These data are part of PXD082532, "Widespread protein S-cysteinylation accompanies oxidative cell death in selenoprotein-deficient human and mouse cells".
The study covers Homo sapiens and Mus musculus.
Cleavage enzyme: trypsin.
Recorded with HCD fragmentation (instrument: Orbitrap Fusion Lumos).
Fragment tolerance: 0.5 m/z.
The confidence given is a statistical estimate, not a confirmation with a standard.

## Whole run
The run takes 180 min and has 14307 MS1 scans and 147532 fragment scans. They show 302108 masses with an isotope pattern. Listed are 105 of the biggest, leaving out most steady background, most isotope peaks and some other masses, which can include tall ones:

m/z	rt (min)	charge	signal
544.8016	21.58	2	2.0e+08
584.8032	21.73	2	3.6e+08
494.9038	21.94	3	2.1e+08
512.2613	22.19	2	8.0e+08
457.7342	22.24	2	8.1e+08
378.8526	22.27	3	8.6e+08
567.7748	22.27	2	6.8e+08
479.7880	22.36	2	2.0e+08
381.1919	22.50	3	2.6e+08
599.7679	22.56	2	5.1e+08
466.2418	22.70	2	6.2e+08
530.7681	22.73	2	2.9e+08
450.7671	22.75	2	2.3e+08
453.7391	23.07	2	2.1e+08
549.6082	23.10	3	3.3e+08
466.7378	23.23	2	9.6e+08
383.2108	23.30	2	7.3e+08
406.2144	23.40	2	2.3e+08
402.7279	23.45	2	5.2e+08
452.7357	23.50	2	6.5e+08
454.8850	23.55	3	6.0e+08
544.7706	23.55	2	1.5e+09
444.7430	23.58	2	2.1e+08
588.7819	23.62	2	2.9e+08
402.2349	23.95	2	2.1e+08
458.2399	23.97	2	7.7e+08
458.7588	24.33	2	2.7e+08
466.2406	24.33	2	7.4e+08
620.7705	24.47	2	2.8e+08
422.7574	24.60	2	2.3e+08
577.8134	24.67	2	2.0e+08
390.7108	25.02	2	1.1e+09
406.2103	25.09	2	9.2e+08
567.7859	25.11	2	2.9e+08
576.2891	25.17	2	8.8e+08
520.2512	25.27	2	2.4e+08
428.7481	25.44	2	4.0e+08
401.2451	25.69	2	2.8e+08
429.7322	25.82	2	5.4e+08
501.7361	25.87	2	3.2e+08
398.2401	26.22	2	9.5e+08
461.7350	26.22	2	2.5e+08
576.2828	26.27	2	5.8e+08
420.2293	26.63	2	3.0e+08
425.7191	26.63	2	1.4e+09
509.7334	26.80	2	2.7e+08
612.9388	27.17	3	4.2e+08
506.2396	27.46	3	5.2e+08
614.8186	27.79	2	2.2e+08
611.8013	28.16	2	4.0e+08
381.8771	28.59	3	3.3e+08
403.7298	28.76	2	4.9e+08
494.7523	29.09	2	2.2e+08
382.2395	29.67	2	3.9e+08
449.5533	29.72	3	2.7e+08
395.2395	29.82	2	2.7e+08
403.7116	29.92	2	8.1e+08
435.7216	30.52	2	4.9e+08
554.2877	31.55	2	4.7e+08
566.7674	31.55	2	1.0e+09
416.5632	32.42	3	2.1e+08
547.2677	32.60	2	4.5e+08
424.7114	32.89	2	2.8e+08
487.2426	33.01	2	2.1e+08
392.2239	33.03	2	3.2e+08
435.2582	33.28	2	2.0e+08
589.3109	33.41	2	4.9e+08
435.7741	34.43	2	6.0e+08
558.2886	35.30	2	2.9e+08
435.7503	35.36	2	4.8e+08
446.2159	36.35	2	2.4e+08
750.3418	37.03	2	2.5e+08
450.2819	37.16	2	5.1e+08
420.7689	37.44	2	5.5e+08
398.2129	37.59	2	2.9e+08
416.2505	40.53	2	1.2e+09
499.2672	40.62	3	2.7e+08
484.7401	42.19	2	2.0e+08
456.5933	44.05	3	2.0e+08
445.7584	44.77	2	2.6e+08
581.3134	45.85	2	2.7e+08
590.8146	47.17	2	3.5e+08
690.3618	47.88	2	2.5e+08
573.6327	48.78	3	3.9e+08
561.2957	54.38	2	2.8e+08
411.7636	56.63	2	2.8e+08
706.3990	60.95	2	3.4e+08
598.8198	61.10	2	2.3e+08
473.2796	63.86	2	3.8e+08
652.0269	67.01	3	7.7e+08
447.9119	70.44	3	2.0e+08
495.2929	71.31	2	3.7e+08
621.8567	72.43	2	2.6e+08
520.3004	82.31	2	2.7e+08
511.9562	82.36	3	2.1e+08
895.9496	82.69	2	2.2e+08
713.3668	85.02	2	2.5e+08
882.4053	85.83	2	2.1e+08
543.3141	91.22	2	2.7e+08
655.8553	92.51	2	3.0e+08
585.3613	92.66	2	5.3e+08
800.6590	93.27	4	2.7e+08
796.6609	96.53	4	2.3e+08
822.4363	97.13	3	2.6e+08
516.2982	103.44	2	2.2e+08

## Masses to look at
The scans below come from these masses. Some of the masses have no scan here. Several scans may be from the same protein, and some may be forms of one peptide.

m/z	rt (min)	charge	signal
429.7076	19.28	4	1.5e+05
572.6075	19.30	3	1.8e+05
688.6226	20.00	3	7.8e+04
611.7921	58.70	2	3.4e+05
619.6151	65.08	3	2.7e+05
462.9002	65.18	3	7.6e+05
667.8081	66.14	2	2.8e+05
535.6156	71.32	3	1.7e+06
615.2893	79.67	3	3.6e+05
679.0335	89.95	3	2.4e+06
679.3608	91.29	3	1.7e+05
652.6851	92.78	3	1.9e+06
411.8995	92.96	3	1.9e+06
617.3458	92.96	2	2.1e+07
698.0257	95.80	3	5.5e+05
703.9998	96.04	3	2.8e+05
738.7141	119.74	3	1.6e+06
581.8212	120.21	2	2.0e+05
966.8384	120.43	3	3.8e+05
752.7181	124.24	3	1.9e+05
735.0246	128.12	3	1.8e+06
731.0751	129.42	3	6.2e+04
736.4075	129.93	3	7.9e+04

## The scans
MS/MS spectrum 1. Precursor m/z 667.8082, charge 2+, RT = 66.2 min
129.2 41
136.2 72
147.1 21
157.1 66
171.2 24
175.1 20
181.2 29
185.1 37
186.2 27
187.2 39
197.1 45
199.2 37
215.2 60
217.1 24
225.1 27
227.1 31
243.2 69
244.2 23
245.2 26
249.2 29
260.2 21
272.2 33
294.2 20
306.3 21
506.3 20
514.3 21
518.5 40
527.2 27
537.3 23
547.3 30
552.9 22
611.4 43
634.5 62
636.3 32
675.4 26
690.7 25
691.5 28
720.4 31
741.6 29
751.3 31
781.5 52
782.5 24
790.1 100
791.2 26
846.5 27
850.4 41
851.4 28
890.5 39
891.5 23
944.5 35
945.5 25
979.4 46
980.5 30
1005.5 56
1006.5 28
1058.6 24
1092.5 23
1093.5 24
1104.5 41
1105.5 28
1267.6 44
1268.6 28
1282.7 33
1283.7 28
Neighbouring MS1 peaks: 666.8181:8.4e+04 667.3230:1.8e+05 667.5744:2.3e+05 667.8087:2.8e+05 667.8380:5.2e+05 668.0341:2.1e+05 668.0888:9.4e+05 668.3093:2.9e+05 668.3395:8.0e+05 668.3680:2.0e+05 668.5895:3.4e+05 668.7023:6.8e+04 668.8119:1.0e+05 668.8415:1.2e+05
Peptide: [+42.0106]-EALEVDWSSEK
Conf.: very low
Lower-ranked matches: n/a
Fragment assignments: 147.1 = y1, 636.3 = y5, 751.3 = y6, 850.4 = y7, 979.4 = y8, 1092.5 = y9, 243.2 = b2, 129.2 = y1-H2O, 225.1 = b2-H2O, 215.2 = a2, 851.4 = y7 iso1, 980.5 = y8 iso1

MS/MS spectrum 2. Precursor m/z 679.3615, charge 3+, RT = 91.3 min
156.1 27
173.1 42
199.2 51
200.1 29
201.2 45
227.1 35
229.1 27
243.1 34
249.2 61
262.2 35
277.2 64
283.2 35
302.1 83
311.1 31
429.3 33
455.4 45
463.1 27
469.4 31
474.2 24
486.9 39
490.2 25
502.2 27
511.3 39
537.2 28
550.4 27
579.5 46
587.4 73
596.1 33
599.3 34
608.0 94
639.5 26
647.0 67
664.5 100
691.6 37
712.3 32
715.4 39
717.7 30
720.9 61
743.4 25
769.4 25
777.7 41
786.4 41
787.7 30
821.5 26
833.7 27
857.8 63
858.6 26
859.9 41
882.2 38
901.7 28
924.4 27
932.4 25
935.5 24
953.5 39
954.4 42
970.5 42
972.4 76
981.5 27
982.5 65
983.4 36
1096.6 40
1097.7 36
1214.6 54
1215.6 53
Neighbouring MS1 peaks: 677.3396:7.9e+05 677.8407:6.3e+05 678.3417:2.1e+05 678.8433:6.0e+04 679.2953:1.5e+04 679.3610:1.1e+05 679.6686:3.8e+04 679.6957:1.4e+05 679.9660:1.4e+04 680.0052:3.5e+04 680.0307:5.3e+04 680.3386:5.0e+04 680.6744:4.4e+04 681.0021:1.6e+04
Peptide: ATFYLLIGNAN[+0.9840]AAKPDLDK
Conf.: high
Lower-ranked matches: n/a
Fragment assignments: 262.2 = y2, 490.2 = y4, 587.4 = y5, 715.4 = y6, 786.4 = y7, 972.4 = y9, 486.9 = y9++, 579.5 = y11++, 1214.6 = y12, 608.0 = y12++, 664.5 = y13++, 720.9 = y14++, 777.7 = y15++, 932.4 = y17++, 173.1 = b2, 769.4 = y7-NH3

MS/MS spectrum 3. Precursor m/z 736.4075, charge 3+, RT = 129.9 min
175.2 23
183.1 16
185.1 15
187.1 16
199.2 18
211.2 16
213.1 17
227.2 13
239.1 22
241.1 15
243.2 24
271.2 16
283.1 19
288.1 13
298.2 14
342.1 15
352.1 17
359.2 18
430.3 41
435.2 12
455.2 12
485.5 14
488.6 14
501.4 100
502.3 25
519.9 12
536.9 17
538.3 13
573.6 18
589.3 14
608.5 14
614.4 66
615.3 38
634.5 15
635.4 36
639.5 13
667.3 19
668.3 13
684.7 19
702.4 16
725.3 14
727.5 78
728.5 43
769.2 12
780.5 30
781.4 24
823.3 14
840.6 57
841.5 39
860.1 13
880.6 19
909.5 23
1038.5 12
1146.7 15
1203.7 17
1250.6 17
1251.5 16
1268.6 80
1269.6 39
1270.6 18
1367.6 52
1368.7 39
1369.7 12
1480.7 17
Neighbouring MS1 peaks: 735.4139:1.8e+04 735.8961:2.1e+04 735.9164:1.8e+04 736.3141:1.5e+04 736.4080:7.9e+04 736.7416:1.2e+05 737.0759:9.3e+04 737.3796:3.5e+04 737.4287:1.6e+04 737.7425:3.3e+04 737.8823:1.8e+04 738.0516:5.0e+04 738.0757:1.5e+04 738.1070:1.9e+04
Peptide: [+42.0106]-IHFGGLIEEDDVILLAAALR
Conf.: very low
Lower-ranked matches: n/a
Fragment assignments: 175.2 = y1, 288.1 = y2, 359.2 = y3, 430.3 = y4, 501.4 = y5, 614.4 = y6, 727.5 = y7, 840.6 = y8, 667.3 = b6, 780.5 = b7, 909.5 = b8, 455.2 = b8++, 1038.5 = b9, 519.9 = b9++, 1268.6 = b11, 1367.6 = b12, 1480.7 = b13, 271.2 = y2-NH3, 1250.6 = b11-H2O, 880.6 = b16-H2O++, 684.7 = b12++ or y19+++, 502.3 = y5 iso1, 728.5 = y7 iso1, 841.5 = y8 iso1, 1251.5 = b11-H2O iso1, 1269.6 = b11 iso1, 1368.7 = b12 iso1

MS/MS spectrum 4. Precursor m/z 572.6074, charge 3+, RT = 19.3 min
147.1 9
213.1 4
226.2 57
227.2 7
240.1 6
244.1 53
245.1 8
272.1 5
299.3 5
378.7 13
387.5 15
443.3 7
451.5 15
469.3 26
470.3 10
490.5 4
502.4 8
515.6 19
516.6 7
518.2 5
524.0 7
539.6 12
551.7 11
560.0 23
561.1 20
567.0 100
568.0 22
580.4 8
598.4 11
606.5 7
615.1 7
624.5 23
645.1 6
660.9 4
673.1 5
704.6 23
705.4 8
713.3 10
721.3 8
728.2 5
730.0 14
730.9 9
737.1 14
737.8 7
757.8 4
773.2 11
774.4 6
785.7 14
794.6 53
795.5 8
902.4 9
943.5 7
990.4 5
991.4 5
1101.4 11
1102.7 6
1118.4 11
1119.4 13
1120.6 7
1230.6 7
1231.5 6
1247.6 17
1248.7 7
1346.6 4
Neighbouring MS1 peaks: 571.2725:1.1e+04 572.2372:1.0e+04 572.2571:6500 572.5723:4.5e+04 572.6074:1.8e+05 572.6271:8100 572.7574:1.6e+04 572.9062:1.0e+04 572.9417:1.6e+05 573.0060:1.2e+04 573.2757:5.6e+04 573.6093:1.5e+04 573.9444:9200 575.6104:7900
Peptide: KEERDDETDEPKPK
Conf.: very high
Lower-ranked matches: n/a
Fragment assignments: 147.1 = y1, 244.1 = y2, 469.3 = y4, 598.4 = y5, 713.3 = y6, 943.5 = y8, 730.0 = y12++, 794.6 = y13++, 773.2 = b6, 387.5 = b6++, 902.4 = b7, 502.4 = b8++, 1118.4 = b9, 560.0 = b9++, 1247.6 = b10, 624.5 = b10++, 673.1 = b11++, 737.1 = b12++, 226.2 = y2-H2O, 580.4 = y5-H2O, 240.1 = b2-H2O, 451.5 = b7++ or y4-H2O, 567.0 = p-H2O+++, 470.3 = y4 iso1, 774.4 = b6 iso1, 1248.7 = b10 iso1

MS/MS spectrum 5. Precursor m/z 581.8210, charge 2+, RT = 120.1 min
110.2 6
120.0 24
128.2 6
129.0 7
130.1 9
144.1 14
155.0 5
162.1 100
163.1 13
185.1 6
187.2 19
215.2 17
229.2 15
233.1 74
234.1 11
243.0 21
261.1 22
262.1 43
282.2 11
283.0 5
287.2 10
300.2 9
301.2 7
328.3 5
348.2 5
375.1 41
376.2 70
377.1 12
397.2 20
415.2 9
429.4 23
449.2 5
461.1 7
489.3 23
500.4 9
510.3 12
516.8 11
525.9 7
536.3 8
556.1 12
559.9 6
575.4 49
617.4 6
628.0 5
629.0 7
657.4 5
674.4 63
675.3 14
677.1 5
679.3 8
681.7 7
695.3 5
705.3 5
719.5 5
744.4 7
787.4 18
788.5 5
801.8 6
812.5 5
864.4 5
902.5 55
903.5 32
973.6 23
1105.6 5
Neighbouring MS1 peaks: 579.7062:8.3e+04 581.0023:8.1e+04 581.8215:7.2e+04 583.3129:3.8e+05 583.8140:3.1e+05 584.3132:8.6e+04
Peptide: [+42.0106]-FADIVSILDK
Conf.: high
Lower-ranked matches: n/a
Fragment assignments: 262.1 = y2, 375.1 = y3, 575.4 = y5, 674.4 = y6, 787.4 = y7, 902.5 = y8, 973.6 = y9, 261.1 = b2, 376.2 = b3, 489.3 = b4, 788.5 = b7, 130.1 = y1-NH3, 243.0 = b2-H2O, 162.1 = a1, 233.1 = a2, 348.2 = a3, 461.1 = a4, 120.0 = imm. F, 377.1 = b3 iso1, 903.5 = y8 iso1

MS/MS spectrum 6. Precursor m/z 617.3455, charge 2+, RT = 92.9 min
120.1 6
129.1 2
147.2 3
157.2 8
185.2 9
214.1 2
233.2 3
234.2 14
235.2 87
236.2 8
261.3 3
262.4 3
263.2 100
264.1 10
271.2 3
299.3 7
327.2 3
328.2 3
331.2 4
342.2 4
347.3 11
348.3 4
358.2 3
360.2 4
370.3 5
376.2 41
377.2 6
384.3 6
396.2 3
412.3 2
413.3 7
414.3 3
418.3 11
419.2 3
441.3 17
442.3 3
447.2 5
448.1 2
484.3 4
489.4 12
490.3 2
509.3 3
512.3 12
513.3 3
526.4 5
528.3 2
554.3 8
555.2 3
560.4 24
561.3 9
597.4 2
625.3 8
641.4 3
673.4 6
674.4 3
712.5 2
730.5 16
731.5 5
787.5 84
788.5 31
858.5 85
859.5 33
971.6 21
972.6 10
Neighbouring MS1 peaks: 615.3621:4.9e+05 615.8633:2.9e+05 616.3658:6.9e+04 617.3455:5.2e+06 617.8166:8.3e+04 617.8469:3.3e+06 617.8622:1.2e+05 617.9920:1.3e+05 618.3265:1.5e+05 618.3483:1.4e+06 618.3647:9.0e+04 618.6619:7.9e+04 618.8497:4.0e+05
Peptide: DFLAGGIAAAISK
Conf.: very high
Lower-ranked matches: n/a
Fragment assignments: 147.2 = y1, 234.2 = y2, 347.3 = y3, 418.3 = y4, 489.4 = y5, 560.4 = y6, 673.4 = y7, 730.5 = y8, 787.5 = y9, 858.5 = y10, 971.6 = y11, 263.2 = b2, 376.2 = b3, 447.2 = b4, 674.4 = b7, 129.1 = y1-H2O, 712.5 = y8-H2O, 358.2 = b3-H2O, 235.2 = a2, 120.1 = imm. F, 377.2 = b3 iso1, 490.3 = y5 iso1, 731.5 = y8 iso1, 788.5 = y9 iso1, 859.5 = y10 iso1, 972.6 = y11 iso1

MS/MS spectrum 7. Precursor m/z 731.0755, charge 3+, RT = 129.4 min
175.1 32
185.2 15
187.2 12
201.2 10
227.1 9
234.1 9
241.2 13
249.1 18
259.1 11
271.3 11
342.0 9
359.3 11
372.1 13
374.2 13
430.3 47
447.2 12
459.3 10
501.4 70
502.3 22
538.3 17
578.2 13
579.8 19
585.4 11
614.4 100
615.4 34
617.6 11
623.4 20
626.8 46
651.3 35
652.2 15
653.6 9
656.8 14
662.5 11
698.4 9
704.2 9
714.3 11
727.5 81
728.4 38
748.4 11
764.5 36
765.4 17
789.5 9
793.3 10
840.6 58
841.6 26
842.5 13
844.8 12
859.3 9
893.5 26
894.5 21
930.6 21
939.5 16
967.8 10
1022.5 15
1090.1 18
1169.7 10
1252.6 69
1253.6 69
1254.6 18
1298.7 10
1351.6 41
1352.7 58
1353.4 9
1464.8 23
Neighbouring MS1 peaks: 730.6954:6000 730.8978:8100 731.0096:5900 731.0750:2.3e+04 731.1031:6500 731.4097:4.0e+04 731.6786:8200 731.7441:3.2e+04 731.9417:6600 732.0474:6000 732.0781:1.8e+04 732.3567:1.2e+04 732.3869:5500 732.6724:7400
Peptide: [+26.0157]-IHFGGLIEEDDVILLAAALR
Conf.: low
Lower-ranked matches: n/a
Fragment assignments: 175.1 = y1, 359.3 = y3, 430.3 = y4, 501.4 = y5, 614.4 = y6, 727.5 = y7, 840.6 = y8, 939.5 = y9, 1169.7 = y11, 585.4 = y11++, 1298.7 = y12, 714.3 = y13++, 241.2 = b4++, 538.3 = b5, 651.3 = b6, 764.5 = b7, 893.5 = b8, 1022.5 = b9, 1252.6 = b11, 626.8 = b11++, 1351.6 = b12, 1464.8 = b13, 789.5 = b14++, 271.3 = y2-NH3, 259.1 = b2-H2O, 623.4 = a6, 502.3 = y5 iso1, 615.4 = y6 iso1, 652.2 = b6 iso1, 728.4 = y7 iso1, 765.4 = b7 iso1, 841.6 = y8 iso1

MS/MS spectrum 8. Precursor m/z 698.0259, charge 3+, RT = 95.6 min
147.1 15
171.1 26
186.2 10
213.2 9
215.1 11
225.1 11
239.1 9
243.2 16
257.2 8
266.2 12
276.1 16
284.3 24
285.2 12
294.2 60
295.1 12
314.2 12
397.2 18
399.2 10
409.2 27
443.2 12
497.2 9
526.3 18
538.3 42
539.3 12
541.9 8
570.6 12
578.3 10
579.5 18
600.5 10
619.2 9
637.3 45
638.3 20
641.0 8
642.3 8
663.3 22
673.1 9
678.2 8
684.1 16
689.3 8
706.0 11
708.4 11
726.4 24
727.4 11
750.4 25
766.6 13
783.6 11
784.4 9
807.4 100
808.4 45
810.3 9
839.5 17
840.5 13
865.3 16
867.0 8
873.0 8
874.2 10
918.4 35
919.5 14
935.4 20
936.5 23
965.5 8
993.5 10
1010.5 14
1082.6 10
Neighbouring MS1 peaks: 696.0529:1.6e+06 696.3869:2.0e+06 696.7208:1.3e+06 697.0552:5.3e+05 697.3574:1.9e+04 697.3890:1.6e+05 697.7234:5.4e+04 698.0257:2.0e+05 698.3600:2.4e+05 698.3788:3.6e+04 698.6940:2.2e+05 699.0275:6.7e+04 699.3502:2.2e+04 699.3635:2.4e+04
Peptide: [+42.0106]-LKLEAELGNM[+15.9949]QGLVEDFK
Conf.: moderate
Lower-ranked matches: n/a
Fragment assignments: 147.1 = y1, 294.2 = y2, 409.2 = y3, 538.3 = y4, 637.3 = y5, 750.4 = y6, 807.4 = y7, 935.4 = y8, 1082.6 = y9, 541.9 = y9++, 684.1 = y12++, 284.3 = b2, 397.2 = b3, 526.3 = b4, 726.4 = b6, 839.5 = b7, 1010.5 = b9, 579.5 = b10++, 276.1 = y2-H2O, 918.4 = y8-NH3, 266.2 = b2-H2O, 708.4 = b6-H2O, 539.3 = y4 iso1, 638.3 = y5 iso1, 727.4 = b6 iso1, 808.4 = y7 iso1, 919.5 = y8-NH3 iso1

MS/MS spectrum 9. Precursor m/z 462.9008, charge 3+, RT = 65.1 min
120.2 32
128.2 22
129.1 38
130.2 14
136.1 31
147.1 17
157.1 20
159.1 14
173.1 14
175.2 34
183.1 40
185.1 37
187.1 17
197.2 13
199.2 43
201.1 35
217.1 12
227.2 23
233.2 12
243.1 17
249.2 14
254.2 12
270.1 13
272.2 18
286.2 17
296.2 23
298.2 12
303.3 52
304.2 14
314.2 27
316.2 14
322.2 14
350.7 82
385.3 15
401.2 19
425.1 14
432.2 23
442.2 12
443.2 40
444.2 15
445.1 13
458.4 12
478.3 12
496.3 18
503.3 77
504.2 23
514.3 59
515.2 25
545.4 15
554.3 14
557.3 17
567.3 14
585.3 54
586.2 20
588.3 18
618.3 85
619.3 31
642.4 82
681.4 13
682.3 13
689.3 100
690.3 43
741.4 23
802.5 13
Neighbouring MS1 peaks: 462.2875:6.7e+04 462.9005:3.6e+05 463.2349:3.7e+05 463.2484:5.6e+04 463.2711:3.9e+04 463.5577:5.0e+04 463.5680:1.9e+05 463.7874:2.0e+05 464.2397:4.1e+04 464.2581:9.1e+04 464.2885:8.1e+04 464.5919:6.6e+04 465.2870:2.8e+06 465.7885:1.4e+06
Peptide: [+42.0106]-ASLEAAIADAEQR
Conf.: high
Lower-ranked matches: n/a
Fragment assignments: 175.2 = y1, 303.3 = y2, 432.2 = y3, 503.3 = y4, 618.3 = y5, 689.3 = y6, 802.5 = y7, 201.1 = b2, 314.2 = b3, 443.2 = b4, 514.3 = b5, 585.3 = b6, 385.3 = b8++, 478.3 = b10++, 157.1 = y1-H2O, 183.1 = b2-H2O, 296.2 = b3-H2O, 567.3 = b6-H2O, 173.1 = a2, 286.2 = a3 or y2-NH3, 444.2 = b4 iso1, 504.2 = y4 iso1, 515.2 = b5 iso1, 586.2 = b6 iso1, 619.3 = y5 iso1, 690.3 = y6 iso1

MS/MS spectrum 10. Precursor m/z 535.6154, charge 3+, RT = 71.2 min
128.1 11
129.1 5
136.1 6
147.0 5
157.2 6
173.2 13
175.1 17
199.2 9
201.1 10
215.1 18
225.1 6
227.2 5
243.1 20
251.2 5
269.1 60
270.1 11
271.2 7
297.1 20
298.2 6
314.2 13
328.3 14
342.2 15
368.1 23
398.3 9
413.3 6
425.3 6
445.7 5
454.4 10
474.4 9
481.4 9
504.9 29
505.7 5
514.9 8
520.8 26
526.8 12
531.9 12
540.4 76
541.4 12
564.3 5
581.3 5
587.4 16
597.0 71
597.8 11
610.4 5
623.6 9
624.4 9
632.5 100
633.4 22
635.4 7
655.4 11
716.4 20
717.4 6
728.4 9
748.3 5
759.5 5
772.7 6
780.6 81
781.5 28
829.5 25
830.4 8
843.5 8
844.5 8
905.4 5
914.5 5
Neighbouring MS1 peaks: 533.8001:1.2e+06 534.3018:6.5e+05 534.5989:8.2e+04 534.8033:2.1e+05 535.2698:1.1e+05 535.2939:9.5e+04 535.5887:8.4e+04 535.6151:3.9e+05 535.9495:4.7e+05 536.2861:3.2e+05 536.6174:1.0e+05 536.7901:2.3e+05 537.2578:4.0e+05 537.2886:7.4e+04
Peptide: C[+125.0477]LALATHDNPLRR
Conf.: very high
Lower-ranked matches: n/a
Fragment assignments: 175.1 = y1, 655.4 = y5, 328.3 = y5++, 454.4 = y7++, 504.9 = y8++, 540.4 = y9++, 597.0 = y10++, 632.5 = y11++, 342.2 = b2, 413.3 = b3, 581.3 = b10++, 157.2 = y1-H2O, 201.1 = a1, 314.2 = a2 or y2-NH3

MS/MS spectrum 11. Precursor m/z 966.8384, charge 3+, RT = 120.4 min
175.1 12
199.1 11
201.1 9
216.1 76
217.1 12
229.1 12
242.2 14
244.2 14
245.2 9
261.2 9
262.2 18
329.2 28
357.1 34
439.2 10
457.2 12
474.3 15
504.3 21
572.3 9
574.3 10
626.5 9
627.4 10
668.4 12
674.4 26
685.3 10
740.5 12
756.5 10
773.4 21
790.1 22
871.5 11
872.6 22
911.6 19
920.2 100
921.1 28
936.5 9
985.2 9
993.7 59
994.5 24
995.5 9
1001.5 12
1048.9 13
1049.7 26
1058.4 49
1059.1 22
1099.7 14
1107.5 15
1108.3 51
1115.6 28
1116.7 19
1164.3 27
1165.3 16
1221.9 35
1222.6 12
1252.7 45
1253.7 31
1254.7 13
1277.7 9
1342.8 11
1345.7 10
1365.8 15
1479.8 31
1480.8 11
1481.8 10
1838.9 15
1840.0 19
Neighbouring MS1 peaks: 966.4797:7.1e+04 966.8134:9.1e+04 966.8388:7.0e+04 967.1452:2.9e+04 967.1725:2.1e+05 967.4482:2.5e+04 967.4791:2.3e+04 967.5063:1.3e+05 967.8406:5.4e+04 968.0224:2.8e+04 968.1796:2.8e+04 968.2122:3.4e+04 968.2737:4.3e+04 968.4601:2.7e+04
Peptide: SQLQDLVEFPYVNLHNEVVGIIESR
Conf.: very high
Lower-ranked matches: n/a
Fragment assignments: 175.1 = y1, 262.2 = y2, 504.3 = y4, 674.4 = y6, 773.4 = y7, 872.6 = y8, 1001.5 = y9, 1115.6 = y10, 1252.7 = y11, 1365.8 = y12, 1479.8 = y13, 740.5 = y13++, 790.1 = y14++, 871.5 = y15++, 1838.9 = y16, 920.2 = y16++, 993.7 = y17++, 1058.4 = y18++, 1107.5 = y19++, 1164.3 = y20++, 1221.9 = y21++, 216.1 = b2, 329.2 = b3, 457.2 = b4, 229.1 = b4++, 572.3 = b5, 685.3 = b6, 199.1 = b2-NH3, 439.2 = b4-H2O, 668.4 = b6-NH3, 756.5 = y7-NH3 or a7, 1116.7 = y10 iso1, 1253.7 = y11 iso1, 1480.8 = y13 iso1, 1840.0 = y16 iso1

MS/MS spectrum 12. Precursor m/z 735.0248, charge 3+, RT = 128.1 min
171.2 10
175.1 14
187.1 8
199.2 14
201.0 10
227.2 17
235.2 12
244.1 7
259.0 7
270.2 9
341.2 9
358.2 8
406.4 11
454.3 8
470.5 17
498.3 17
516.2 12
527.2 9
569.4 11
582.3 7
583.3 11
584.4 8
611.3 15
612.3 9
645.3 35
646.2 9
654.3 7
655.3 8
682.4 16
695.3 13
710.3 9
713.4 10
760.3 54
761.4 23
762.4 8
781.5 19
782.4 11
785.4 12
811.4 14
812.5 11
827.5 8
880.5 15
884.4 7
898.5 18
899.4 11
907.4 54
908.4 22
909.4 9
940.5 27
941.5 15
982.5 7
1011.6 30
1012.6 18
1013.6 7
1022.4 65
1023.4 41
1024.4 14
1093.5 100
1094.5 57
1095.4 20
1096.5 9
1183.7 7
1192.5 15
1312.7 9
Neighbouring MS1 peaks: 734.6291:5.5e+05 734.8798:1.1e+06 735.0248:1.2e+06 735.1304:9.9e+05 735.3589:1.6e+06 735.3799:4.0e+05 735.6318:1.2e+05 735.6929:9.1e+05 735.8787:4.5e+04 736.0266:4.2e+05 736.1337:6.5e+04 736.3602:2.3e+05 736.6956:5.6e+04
Peptide: ILLDQVEEAVADFDEC[+125.0477]IR
Conf.: very high
Lower-ranked matches: n/a
Fragment assignments: 175.1 = y1, 516.2 = y3, 645.3 = y4, 760.3 = y5, 907.4 = y6, 454.3 = y6++, 1022.4 = y7, 1093.5 = y8, 1192.5 = y9, 227.2 = b2, 583.3 = b5, 682.4 = b6, 811.4 = b7, 406.4 = b7++, 940.5 = b8, 1011.6 = b9, 270.2 = y2-H2O, 498.3 = y3-H2O, 582.3 = b11-H2O++, 713.4 = b13-H2O++, 199.2 = a2, 654.3 = a6, 646.2 = y4 iso1, 908.4 = y6 iso1, 941.5 = b8 iso1, 1012.6 = b9 iso1, 1023.4 = y7 iso1, 1094.5 = y8 iso1

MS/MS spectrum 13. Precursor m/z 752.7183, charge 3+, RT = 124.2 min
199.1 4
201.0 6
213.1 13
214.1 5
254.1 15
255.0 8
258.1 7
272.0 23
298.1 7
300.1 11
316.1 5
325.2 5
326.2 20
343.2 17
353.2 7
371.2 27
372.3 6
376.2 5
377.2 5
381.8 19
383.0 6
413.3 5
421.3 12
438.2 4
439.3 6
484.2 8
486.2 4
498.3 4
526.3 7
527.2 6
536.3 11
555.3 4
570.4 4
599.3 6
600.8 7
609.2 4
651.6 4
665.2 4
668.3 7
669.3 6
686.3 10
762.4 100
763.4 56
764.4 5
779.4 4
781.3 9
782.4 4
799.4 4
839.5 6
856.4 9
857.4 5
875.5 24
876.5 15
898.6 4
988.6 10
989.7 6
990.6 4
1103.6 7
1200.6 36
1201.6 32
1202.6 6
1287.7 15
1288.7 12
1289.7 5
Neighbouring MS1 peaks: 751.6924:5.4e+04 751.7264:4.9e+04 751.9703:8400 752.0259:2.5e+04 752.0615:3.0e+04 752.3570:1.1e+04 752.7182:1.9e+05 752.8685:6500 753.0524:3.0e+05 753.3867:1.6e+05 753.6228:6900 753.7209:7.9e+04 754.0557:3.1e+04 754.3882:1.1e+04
Peptide: [+42.0106]-NDVLDSLGISPDLLPEDFVR
Conf.: moderate
Lower-ranked matches: n/a
Fragment assignments: 421.3 = y3, 536.3 = y4, 665.2 = y5, 762.4 = y6, 381.8 = y6++, 875.5 = y7, 438.2 = y7++, 988.6 = y8, 1103.6 = y9, 1200.6 = y10, 600.8 = y10++, 1287.7 = y11, 272.0 = b2, 371.2 = b3, 484.2 = b4, 599.3 = b5, 300.1 = b5++, 686.3 = b6, 799.4 = b7, 856.4 = b8, 254.1 = b2-H2O, 353.2 = b3-H2O, 668.3 = b6-H2O, 781.3 = b7-H2O, 343.2 = a3, 372.3 = b3 iso1, 763.4 = y6 iso1, 876.5 = y7 iso1, 989.7 = y8 iso1, 1201.6 = y10 iso1, 1288.7 = y11 iso1

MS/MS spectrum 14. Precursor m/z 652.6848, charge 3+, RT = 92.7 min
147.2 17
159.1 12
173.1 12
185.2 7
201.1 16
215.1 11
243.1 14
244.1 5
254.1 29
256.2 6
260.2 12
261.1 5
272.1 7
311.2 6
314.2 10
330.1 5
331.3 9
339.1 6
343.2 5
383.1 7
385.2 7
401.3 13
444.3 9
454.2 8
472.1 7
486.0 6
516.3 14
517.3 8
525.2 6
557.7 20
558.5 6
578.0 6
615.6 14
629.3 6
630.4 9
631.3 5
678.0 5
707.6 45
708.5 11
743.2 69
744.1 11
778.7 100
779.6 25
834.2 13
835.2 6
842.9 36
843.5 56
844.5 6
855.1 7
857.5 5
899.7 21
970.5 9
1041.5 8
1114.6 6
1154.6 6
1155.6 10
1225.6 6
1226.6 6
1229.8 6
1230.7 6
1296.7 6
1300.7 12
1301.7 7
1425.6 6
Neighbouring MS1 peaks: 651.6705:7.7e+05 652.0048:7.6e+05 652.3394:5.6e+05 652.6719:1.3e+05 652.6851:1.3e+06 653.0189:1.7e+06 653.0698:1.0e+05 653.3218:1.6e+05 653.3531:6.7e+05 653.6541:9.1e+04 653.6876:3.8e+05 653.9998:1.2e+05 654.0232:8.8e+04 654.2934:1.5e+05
Peptide: ASLEAAIADAEQRGELAIK
Conf.: very high
Lower-ranked matches: n/a
Fragment assignments: 147.2 = y1, 260.2 = y2, 331.3 = y3, 444.3 = y4, 630.4 = y6, 1114.6 = y10, 557.7 = y10++, 1229.8 = y11, 615.6 = y11++, 1300.7 = y12, 707.6 = y13++, 743.2 = y14++, 778.7 = y15++, 842.9 = y16++, 899.7 = y17++, 159.1 = b2, 272.1 = b3, 401.3 = b4, 201.1 = b4++, 314.2 = y3-NH3, 834.2 = y16-H2O++, 254.1 = b3-H2O, 383.1 = b4-H2O, 454.2 = b5-H2O, 1301.7 = y12 iso1

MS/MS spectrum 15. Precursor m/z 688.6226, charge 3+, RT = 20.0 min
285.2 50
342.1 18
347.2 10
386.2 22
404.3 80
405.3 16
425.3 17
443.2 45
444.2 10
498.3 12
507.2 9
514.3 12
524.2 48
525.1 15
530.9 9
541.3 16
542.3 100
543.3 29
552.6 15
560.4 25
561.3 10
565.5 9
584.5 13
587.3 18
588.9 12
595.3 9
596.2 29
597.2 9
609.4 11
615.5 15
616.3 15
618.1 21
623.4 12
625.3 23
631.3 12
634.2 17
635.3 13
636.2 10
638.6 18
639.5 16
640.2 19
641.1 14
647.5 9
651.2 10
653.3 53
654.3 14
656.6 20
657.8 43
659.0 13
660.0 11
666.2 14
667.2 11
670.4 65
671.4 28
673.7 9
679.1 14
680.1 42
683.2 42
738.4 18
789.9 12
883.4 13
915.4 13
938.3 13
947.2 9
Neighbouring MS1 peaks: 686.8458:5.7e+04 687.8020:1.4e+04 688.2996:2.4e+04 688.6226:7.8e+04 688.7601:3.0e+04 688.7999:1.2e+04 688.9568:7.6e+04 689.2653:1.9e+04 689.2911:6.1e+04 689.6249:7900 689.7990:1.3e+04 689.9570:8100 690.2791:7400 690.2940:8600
Peptide: K[+42.0106]EADGEQDEEEKDDGEAK
Conf.: very low
Lower-ranked matches: [+42.0106]-KEADGEQDEEEKDDGEAK, very low
Fragment assignments, assuming the first: 347.2 = y3, 404.3 = y4, 634.2 = y6, 789.9 = y14++, 915.4 = b8, 587.3 = b10++, 616.3 = y6-H2O or b16+++, 405.3 = y4 iso1

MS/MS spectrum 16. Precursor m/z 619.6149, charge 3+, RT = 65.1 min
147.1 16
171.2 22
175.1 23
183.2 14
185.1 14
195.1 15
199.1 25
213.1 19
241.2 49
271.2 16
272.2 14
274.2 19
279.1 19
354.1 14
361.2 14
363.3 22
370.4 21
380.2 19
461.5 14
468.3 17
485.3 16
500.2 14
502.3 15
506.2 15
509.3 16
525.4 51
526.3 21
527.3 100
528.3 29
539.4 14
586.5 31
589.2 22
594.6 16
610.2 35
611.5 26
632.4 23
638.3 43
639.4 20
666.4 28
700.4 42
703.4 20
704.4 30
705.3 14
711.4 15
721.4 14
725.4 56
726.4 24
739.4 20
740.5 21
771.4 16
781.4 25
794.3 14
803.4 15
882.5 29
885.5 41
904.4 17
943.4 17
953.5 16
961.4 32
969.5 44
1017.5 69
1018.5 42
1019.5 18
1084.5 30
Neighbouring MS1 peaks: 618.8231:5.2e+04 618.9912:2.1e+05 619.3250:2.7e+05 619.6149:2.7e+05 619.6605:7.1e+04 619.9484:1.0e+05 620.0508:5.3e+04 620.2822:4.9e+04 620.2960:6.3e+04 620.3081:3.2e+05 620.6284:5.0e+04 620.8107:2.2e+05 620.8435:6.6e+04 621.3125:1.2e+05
Peptide: KGADIM[+15.9949]YTGTVDC[+125.0477]WR
Conf.: very high
Lower-ranked matches: n/a
Fragment assignments: 175.1 = y1, 361.2 = y2, 589.2 = y3, 704.4 = y4, 803.4 = y5, 904.4 = y6, 961.4 = y7, 485.3 = b5, 632.4 = b6, 953.5 = b9, 354.1 = b4-H2O, 468.3 = b5-NH3 or b9-H2O++, 705.3 = y4 iso1

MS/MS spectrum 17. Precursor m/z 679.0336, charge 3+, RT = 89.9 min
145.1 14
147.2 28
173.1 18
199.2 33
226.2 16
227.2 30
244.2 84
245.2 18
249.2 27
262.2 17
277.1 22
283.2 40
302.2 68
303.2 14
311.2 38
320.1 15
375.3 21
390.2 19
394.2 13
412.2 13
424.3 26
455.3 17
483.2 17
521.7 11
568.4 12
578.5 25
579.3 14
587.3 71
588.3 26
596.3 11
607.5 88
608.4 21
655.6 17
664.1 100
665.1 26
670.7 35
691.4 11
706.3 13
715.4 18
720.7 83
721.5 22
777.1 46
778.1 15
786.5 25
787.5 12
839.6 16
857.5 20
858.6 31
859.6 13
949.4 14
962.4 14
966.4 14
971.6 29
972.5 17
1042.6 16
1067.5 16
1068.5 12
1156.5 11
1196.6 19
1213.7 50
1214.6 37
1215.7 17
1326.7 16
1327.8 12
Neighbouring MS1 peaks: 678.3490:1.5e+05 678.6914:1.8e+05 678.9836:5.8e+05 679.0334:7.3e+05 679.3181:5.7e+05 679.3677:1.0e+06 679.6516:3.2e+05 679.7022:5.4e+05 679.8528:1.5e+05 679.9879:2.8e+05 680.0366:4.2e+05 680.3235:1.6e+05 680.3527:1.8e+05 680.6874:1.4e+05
Against scan 2, this peptide measures about 0.98 Da lighter. Recurring here: that scan's b2, y2, y5, y6, y7, y13++ and y14++.
Peptide: ATFYLLIGNANAAKPDLDK
Conf.: very high
Lower-ranked matches: n/a
Fragment assignments: 147.2 = y1, 262.2 = y2, 375.3 = y3, 587.3 = y5, 715.4 = y6, 786.5 = y7, 857.5 = y8, 971.6 = y9, 1042.6 = y10, 521.7 = y10++, 1156.5 = y11, 1213.7 = y12, 607.5 = y12++, 1326.7 = y13, 664.1 = y13++, 720.7 = y14++, 777.1 = y15++, 858.6 = y16++, 173.1 = b2, 320.1 = b3, 483.2 = b4, 596.3 = b5, 244.2 = y2-H2O, 839.6 = y8-H2O, 1196.6 = y12-NH3, 302.2 = b3-H2O, 691.4 = b6-H2O, 145.1 = a2, 455.3 = a4, 568.4 = a5, 588.3 = y5 iso1, 787.5 = y7 iso1, 972.5 = y9 iso1, 1214.6 = y12 iso1, 1327.8 = y13 iso1

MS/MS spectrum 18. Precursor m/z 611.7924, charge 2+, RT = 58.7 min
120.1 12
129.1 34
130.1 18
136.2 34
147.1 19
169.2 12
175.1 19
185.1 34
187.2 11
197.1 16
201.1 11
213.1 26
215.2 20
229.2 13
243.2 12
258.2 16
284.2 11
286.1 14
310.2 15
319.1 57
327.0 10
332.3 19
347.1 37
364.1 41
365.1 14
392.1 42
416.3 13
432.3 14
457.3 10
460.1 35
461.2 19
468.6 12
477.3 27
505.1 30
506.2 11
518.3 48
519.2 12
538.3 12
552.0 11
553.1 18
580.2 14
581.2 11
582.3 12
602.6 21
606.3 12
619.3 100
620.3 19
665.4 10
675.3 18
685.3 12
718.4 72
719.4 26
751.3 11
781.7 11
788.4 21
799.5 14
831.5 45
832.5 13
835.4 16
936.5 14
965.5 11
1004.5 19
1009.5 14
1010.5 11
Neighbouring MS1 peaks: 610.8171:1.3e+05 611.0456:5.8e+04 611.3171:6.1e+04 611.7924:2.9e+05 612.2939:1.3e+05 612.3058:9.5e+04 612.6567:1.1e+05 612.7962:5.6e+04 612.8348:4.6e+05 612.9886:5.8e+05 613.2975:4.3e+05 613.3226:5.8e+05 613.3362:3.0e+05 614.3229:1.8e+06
Peptide: C[+125.0477]YLVTGEGQK
Conf.: very high
Lower-ranked matches: n/a
Fragment assignments: 147.1 = y1, 332.3 = y3, 518.3 = y5, 619.3 = y6, 310.2 = y6++, 718.4 = y7, 831.5 = y8, 416.3 = y8++, 392.1 = b2, 505.1 = b3, 129.1 = y1-H2O, 258.2 = y2-NH3, 201.1 = a1, 364.1 = a2, 477.3 = a3, 136.2 = imm. Y, 506.2 = b3 iso1, 519.2 = y5 iso1, 620.3 = y6 iso1, 719.4 = y7 iso1, 832.5 = y8 iso1

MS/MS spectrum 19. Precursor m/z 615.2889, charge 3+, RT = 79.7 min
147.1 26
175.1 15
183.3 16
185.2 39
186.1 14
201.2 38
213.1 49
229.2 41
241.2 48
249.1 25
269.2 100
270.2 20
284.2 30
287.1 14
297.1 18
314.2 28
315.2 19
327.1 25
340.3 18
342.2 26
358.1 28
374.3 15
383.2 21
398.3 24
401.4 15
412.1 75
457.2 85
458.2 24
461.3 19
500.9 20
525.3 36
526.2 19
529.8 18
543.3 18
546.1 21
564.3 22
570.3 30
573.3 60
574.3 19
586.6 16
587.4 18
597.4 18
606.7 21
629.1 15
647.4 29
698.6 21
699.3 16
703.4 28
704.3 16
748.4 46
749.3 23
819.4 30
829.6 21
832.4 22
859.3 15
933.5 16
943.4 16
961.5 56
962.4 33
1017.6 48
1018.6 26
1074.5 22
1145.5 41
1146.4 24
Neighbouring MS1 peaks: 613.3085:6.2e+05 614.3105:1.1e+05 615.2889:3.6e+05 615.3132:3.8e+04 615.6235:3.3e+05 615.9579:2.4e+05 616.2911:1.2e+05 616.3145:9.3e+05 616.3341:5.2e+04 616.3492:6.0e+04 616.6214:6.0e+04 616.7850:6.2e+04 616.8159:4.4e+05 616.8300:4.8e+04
Peptide: C[+125.0477]IDLEPDNATTYVHK
Conf.: very high
Lower-ranked matches: n/a
Fragment assignments: 147.1 = y1, 284.2 = y2, 383.2 = y3, 647.4 = y5, 748.4 = y6, 819.4 = y7, 933.5 = y8, 1145.5 = y10, 573.3 = y10++, 342.2 = b2, 457.2 = b3, 570.3 = b4, 699.3 = b5, 401.4 = y7-H2O++, 201.2 = a1, 314.2 = a2, 458.2 = b3 iso1, 749.3 = y6 iso1, 1146.4 = y10 iso1

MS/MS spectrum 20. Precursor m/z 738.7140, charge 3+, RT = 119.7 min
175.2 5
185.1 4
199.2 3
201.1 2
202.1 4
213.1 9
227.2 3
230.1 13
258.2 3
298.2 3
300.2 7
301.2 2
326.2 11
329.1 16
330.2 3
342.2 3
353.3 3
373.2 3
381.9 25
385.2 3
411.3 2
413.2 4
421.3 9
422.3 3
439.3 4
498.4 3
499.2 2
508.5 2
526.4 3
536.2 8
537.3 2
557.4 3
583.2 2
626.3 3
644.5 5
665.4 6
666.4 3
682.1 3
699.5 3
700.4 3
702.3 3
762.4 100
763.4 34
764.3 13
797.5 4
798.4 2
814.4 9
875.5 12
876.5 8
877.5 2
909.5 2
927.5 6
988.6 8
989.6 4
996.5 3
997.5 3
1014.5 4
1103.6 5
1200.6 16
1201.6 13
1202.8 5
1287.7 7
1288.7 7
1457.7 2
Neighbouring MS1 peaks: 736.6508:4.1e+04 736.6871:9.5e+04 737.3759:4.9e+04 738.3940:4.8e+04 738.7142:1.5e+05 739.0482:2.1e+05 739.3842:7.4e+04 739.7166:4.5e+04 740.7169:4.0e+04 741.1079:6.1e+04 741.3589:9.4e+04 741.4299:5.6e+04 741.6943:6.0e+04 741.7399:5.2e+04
Peptide: NDVLDSLGISPDLLPEDFVR
Conf.: very high
Lower-ranked matches: n/a
Fragment assignments: 175.2 = y1, 421.3 = y3, 536.2 = y4, 665.4 = y5, 762.4 = y6, 381.9 = y6++, 875.5 = y7, 988.6 = y8, 1103.6 = y9, 1200.6 = y10, 1287.7 = y11, 1457.7 = y13, 230.1 = b2, 329.1 = b3, 557.4 = b5, 814.4 = b8, 927.5 = b9, 1014.5 = b10, 213.1 = b2-NH3, 626.3 = b6-H2O, 797.5 = b8-NH3, 909.5 = b9-H2O, 996.5 = b10-H2O, 202.1 = a2, 422.3 = y3 iso1, 537.3 = y4 iso1, 666.4 = y5 iso1, 763.4 = y6 iso1, 798.4 = b8-NH3 iso1, 876.5 = y7 iso1, 989.6 = y8 iso1, 1201.6 = y10 iso1, 1288.7 = y11 iso1

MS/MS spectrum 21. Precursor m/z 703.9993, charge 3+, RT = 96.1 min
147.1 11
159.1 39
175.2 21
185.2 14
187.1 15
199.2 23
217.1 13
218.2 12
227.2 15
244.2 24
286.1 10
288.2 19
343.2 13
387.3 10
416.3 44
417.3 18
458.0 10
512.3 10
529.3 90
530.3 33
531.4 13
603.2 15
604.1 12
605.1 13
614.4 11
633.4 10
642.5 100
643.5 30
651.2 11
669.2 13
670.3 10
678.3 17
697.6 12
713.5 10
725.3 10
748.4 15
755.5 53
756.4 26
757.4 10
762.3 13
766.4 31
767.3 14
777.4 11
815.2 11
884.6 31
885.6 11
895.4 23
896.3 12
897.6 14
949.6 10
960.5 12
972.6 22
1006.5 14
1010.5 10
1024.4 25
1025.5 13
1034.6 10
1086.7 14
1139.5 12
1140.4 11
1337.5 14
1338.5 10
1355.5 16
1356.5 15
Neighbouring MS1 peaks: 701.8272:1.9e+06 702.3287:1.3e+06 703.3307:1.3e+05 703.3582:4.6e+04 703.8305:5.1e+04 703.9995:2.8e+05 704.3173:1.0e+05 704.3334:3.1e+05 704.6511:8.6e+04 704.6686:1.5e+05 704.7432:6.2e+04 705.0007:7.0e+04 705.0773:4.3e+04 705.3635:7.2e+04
Peptide: DPSSDTYEEDSELLLQIR
Conf.: very high
Lower-ranked matches: n/a
Fragment assignments: 175.2 = y1, 288.2 = y2, 416.3 = y3, 529.3 = y4, 642.5 = y5, 755.5 = y6, 884.6 = y7, 1086.7 = y9, 949.6 = y16++, 387.3 = b4, 603.2 = b6, 766.4 = b7, 895.4 = b8, 1024.4 = b9, 1139.5 = b10, 1355.5 = b12, 678.3 = b12++, 512.3 = y4-NH3, 748.4 = b7-H2O, 1337.5 = b12-H2O, 669.2 = b12-H2O++, 530.3 = y4 iso1, 643.5 = y5 iso1, 756.4 = y6 iso1, 767.3 = b7 iso1, 885.6 = y7 iso1, 896.3 = b8 iso1, 1025.5 = b9 iso1, 1140.4 = b10 iso1, 1338.5 = b12-H2O iso1, 1356.5 = b12 iso1

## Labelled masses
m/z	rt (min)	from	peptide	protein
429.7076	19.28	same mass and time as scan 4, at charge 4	KEERDDETDEPKPK	CCAR1
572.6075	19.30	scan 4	KEERDDETDEPKPK	CCAR1
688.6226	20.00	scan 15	K[+42.0106]EADGEQDEEEKDDGEAK (only a guess)	CCAR1, if the peptide is right
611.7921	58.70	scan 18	C[+125.0477]YLVTGEGQK	NUP160
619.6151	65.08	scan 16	KGADIM[+15.9949]YTGTVDC[+125.0477]WR	SLC25A6 (or a close relative)
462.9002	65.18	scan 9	[+42.0106]-ASLEAAIADAEQR	KRT8 (or a close relative)
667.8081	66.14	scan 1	[+42.0106]-EALEVDWSSEK (only a guess)	SAE1, if the peptide is right
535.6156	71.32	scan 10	C[+125.0477]LALATHDNPLRR	ATP2A2
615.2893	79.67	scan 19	C[+125.0477]IDLEPDNATTYVHK	TOMM70
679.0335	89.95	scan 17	ATFYLLIGNANAAKPDLDK	TOMM70
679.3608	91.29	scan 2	ATFYLLIGNAN[+0.9840]AAKPDLDK	TOMM70
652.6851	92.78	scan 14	ASLEAAIADAEQRGELAIK	KRT8 (or a close relative)
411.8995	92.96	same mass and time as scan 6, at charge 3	DFLAGGIAAAISK	SLC25A6
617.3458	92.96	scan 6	DFLAGGIAAAISK	SLC25A6
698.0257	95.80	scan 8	[+42.0106]-LKLEAELGNM[+15.9949]QGLVEDFK (uncertain)	KRT8 (or a close relative), if the peptide is right
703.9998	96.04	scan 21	DPSSDTYEEDSELLLQIR	SAE1
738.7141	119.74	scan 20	NDVLDSLGISPDLLPEDFVR	SAE1
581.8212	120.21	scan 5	[+42.0106]-FADIVSILDK	EPHA2
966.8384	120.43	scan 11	SQLQDLVEFPYVNLHNEVVGIIESR	NUP160
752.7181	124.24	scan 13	[+42.0106]-NDVLDSLGISPDLLPEDFVR (uncertain)	SAE1, if the peptide is right
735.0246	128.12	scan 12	ILLDQVEEAVADFDEC[+125.0477]IR	TOMM70
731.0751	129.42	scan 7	[+26.0157]-IHFGGLIEEDDVILLAAALR (uncertain)	MTHFD1L, if the peptide is right
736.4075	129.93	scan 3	[+42.0106]-IHFGGLIEEDDVILLAAALR (only a guess)	MTHFD1L, if the peptide is right

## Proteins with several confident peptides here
- Scans 2, 12, 17 and 19: 3 peptides of Mitochondrial import receptor subunit TOM70 (TOMM70, O94826, Homo sapiens). These scans cover residues 336-354, 412-429 and 502-516 of its 608 residues.
- Scans 6 and 16: 2 peptides of ADP/ATP translocase 3 (SLC25A6, P12236, Homo sapiens). These scans cover residues 11-23 and 245-259 of its 298 residues. 1 of the peptides could also come from a close relative.
- Scans 9 and 14: 2 peptides of Keratin, type II cytoskeletal 8 (KRT8, P05787, Homo sapiens). These scans cover residues 329-347 of its 483 residues. Scan 8 may belong here too.
- Scans 11 and 18: 2 peptides of Nuclear pore complex protein Nup160 (NUP160, Q12769, Homo sapiens). These scans cover residues 916-925 and 1045-1069 of its 1436 residues.
- Scans 20 and 21: 2 peptides of SUMO-activating enzyme subunit 1 (SAE1, Q9UBE0, Homo sapiens). These scans cover residues 256-293 of its 346 residues. Scans 1 and 13 may belong here too.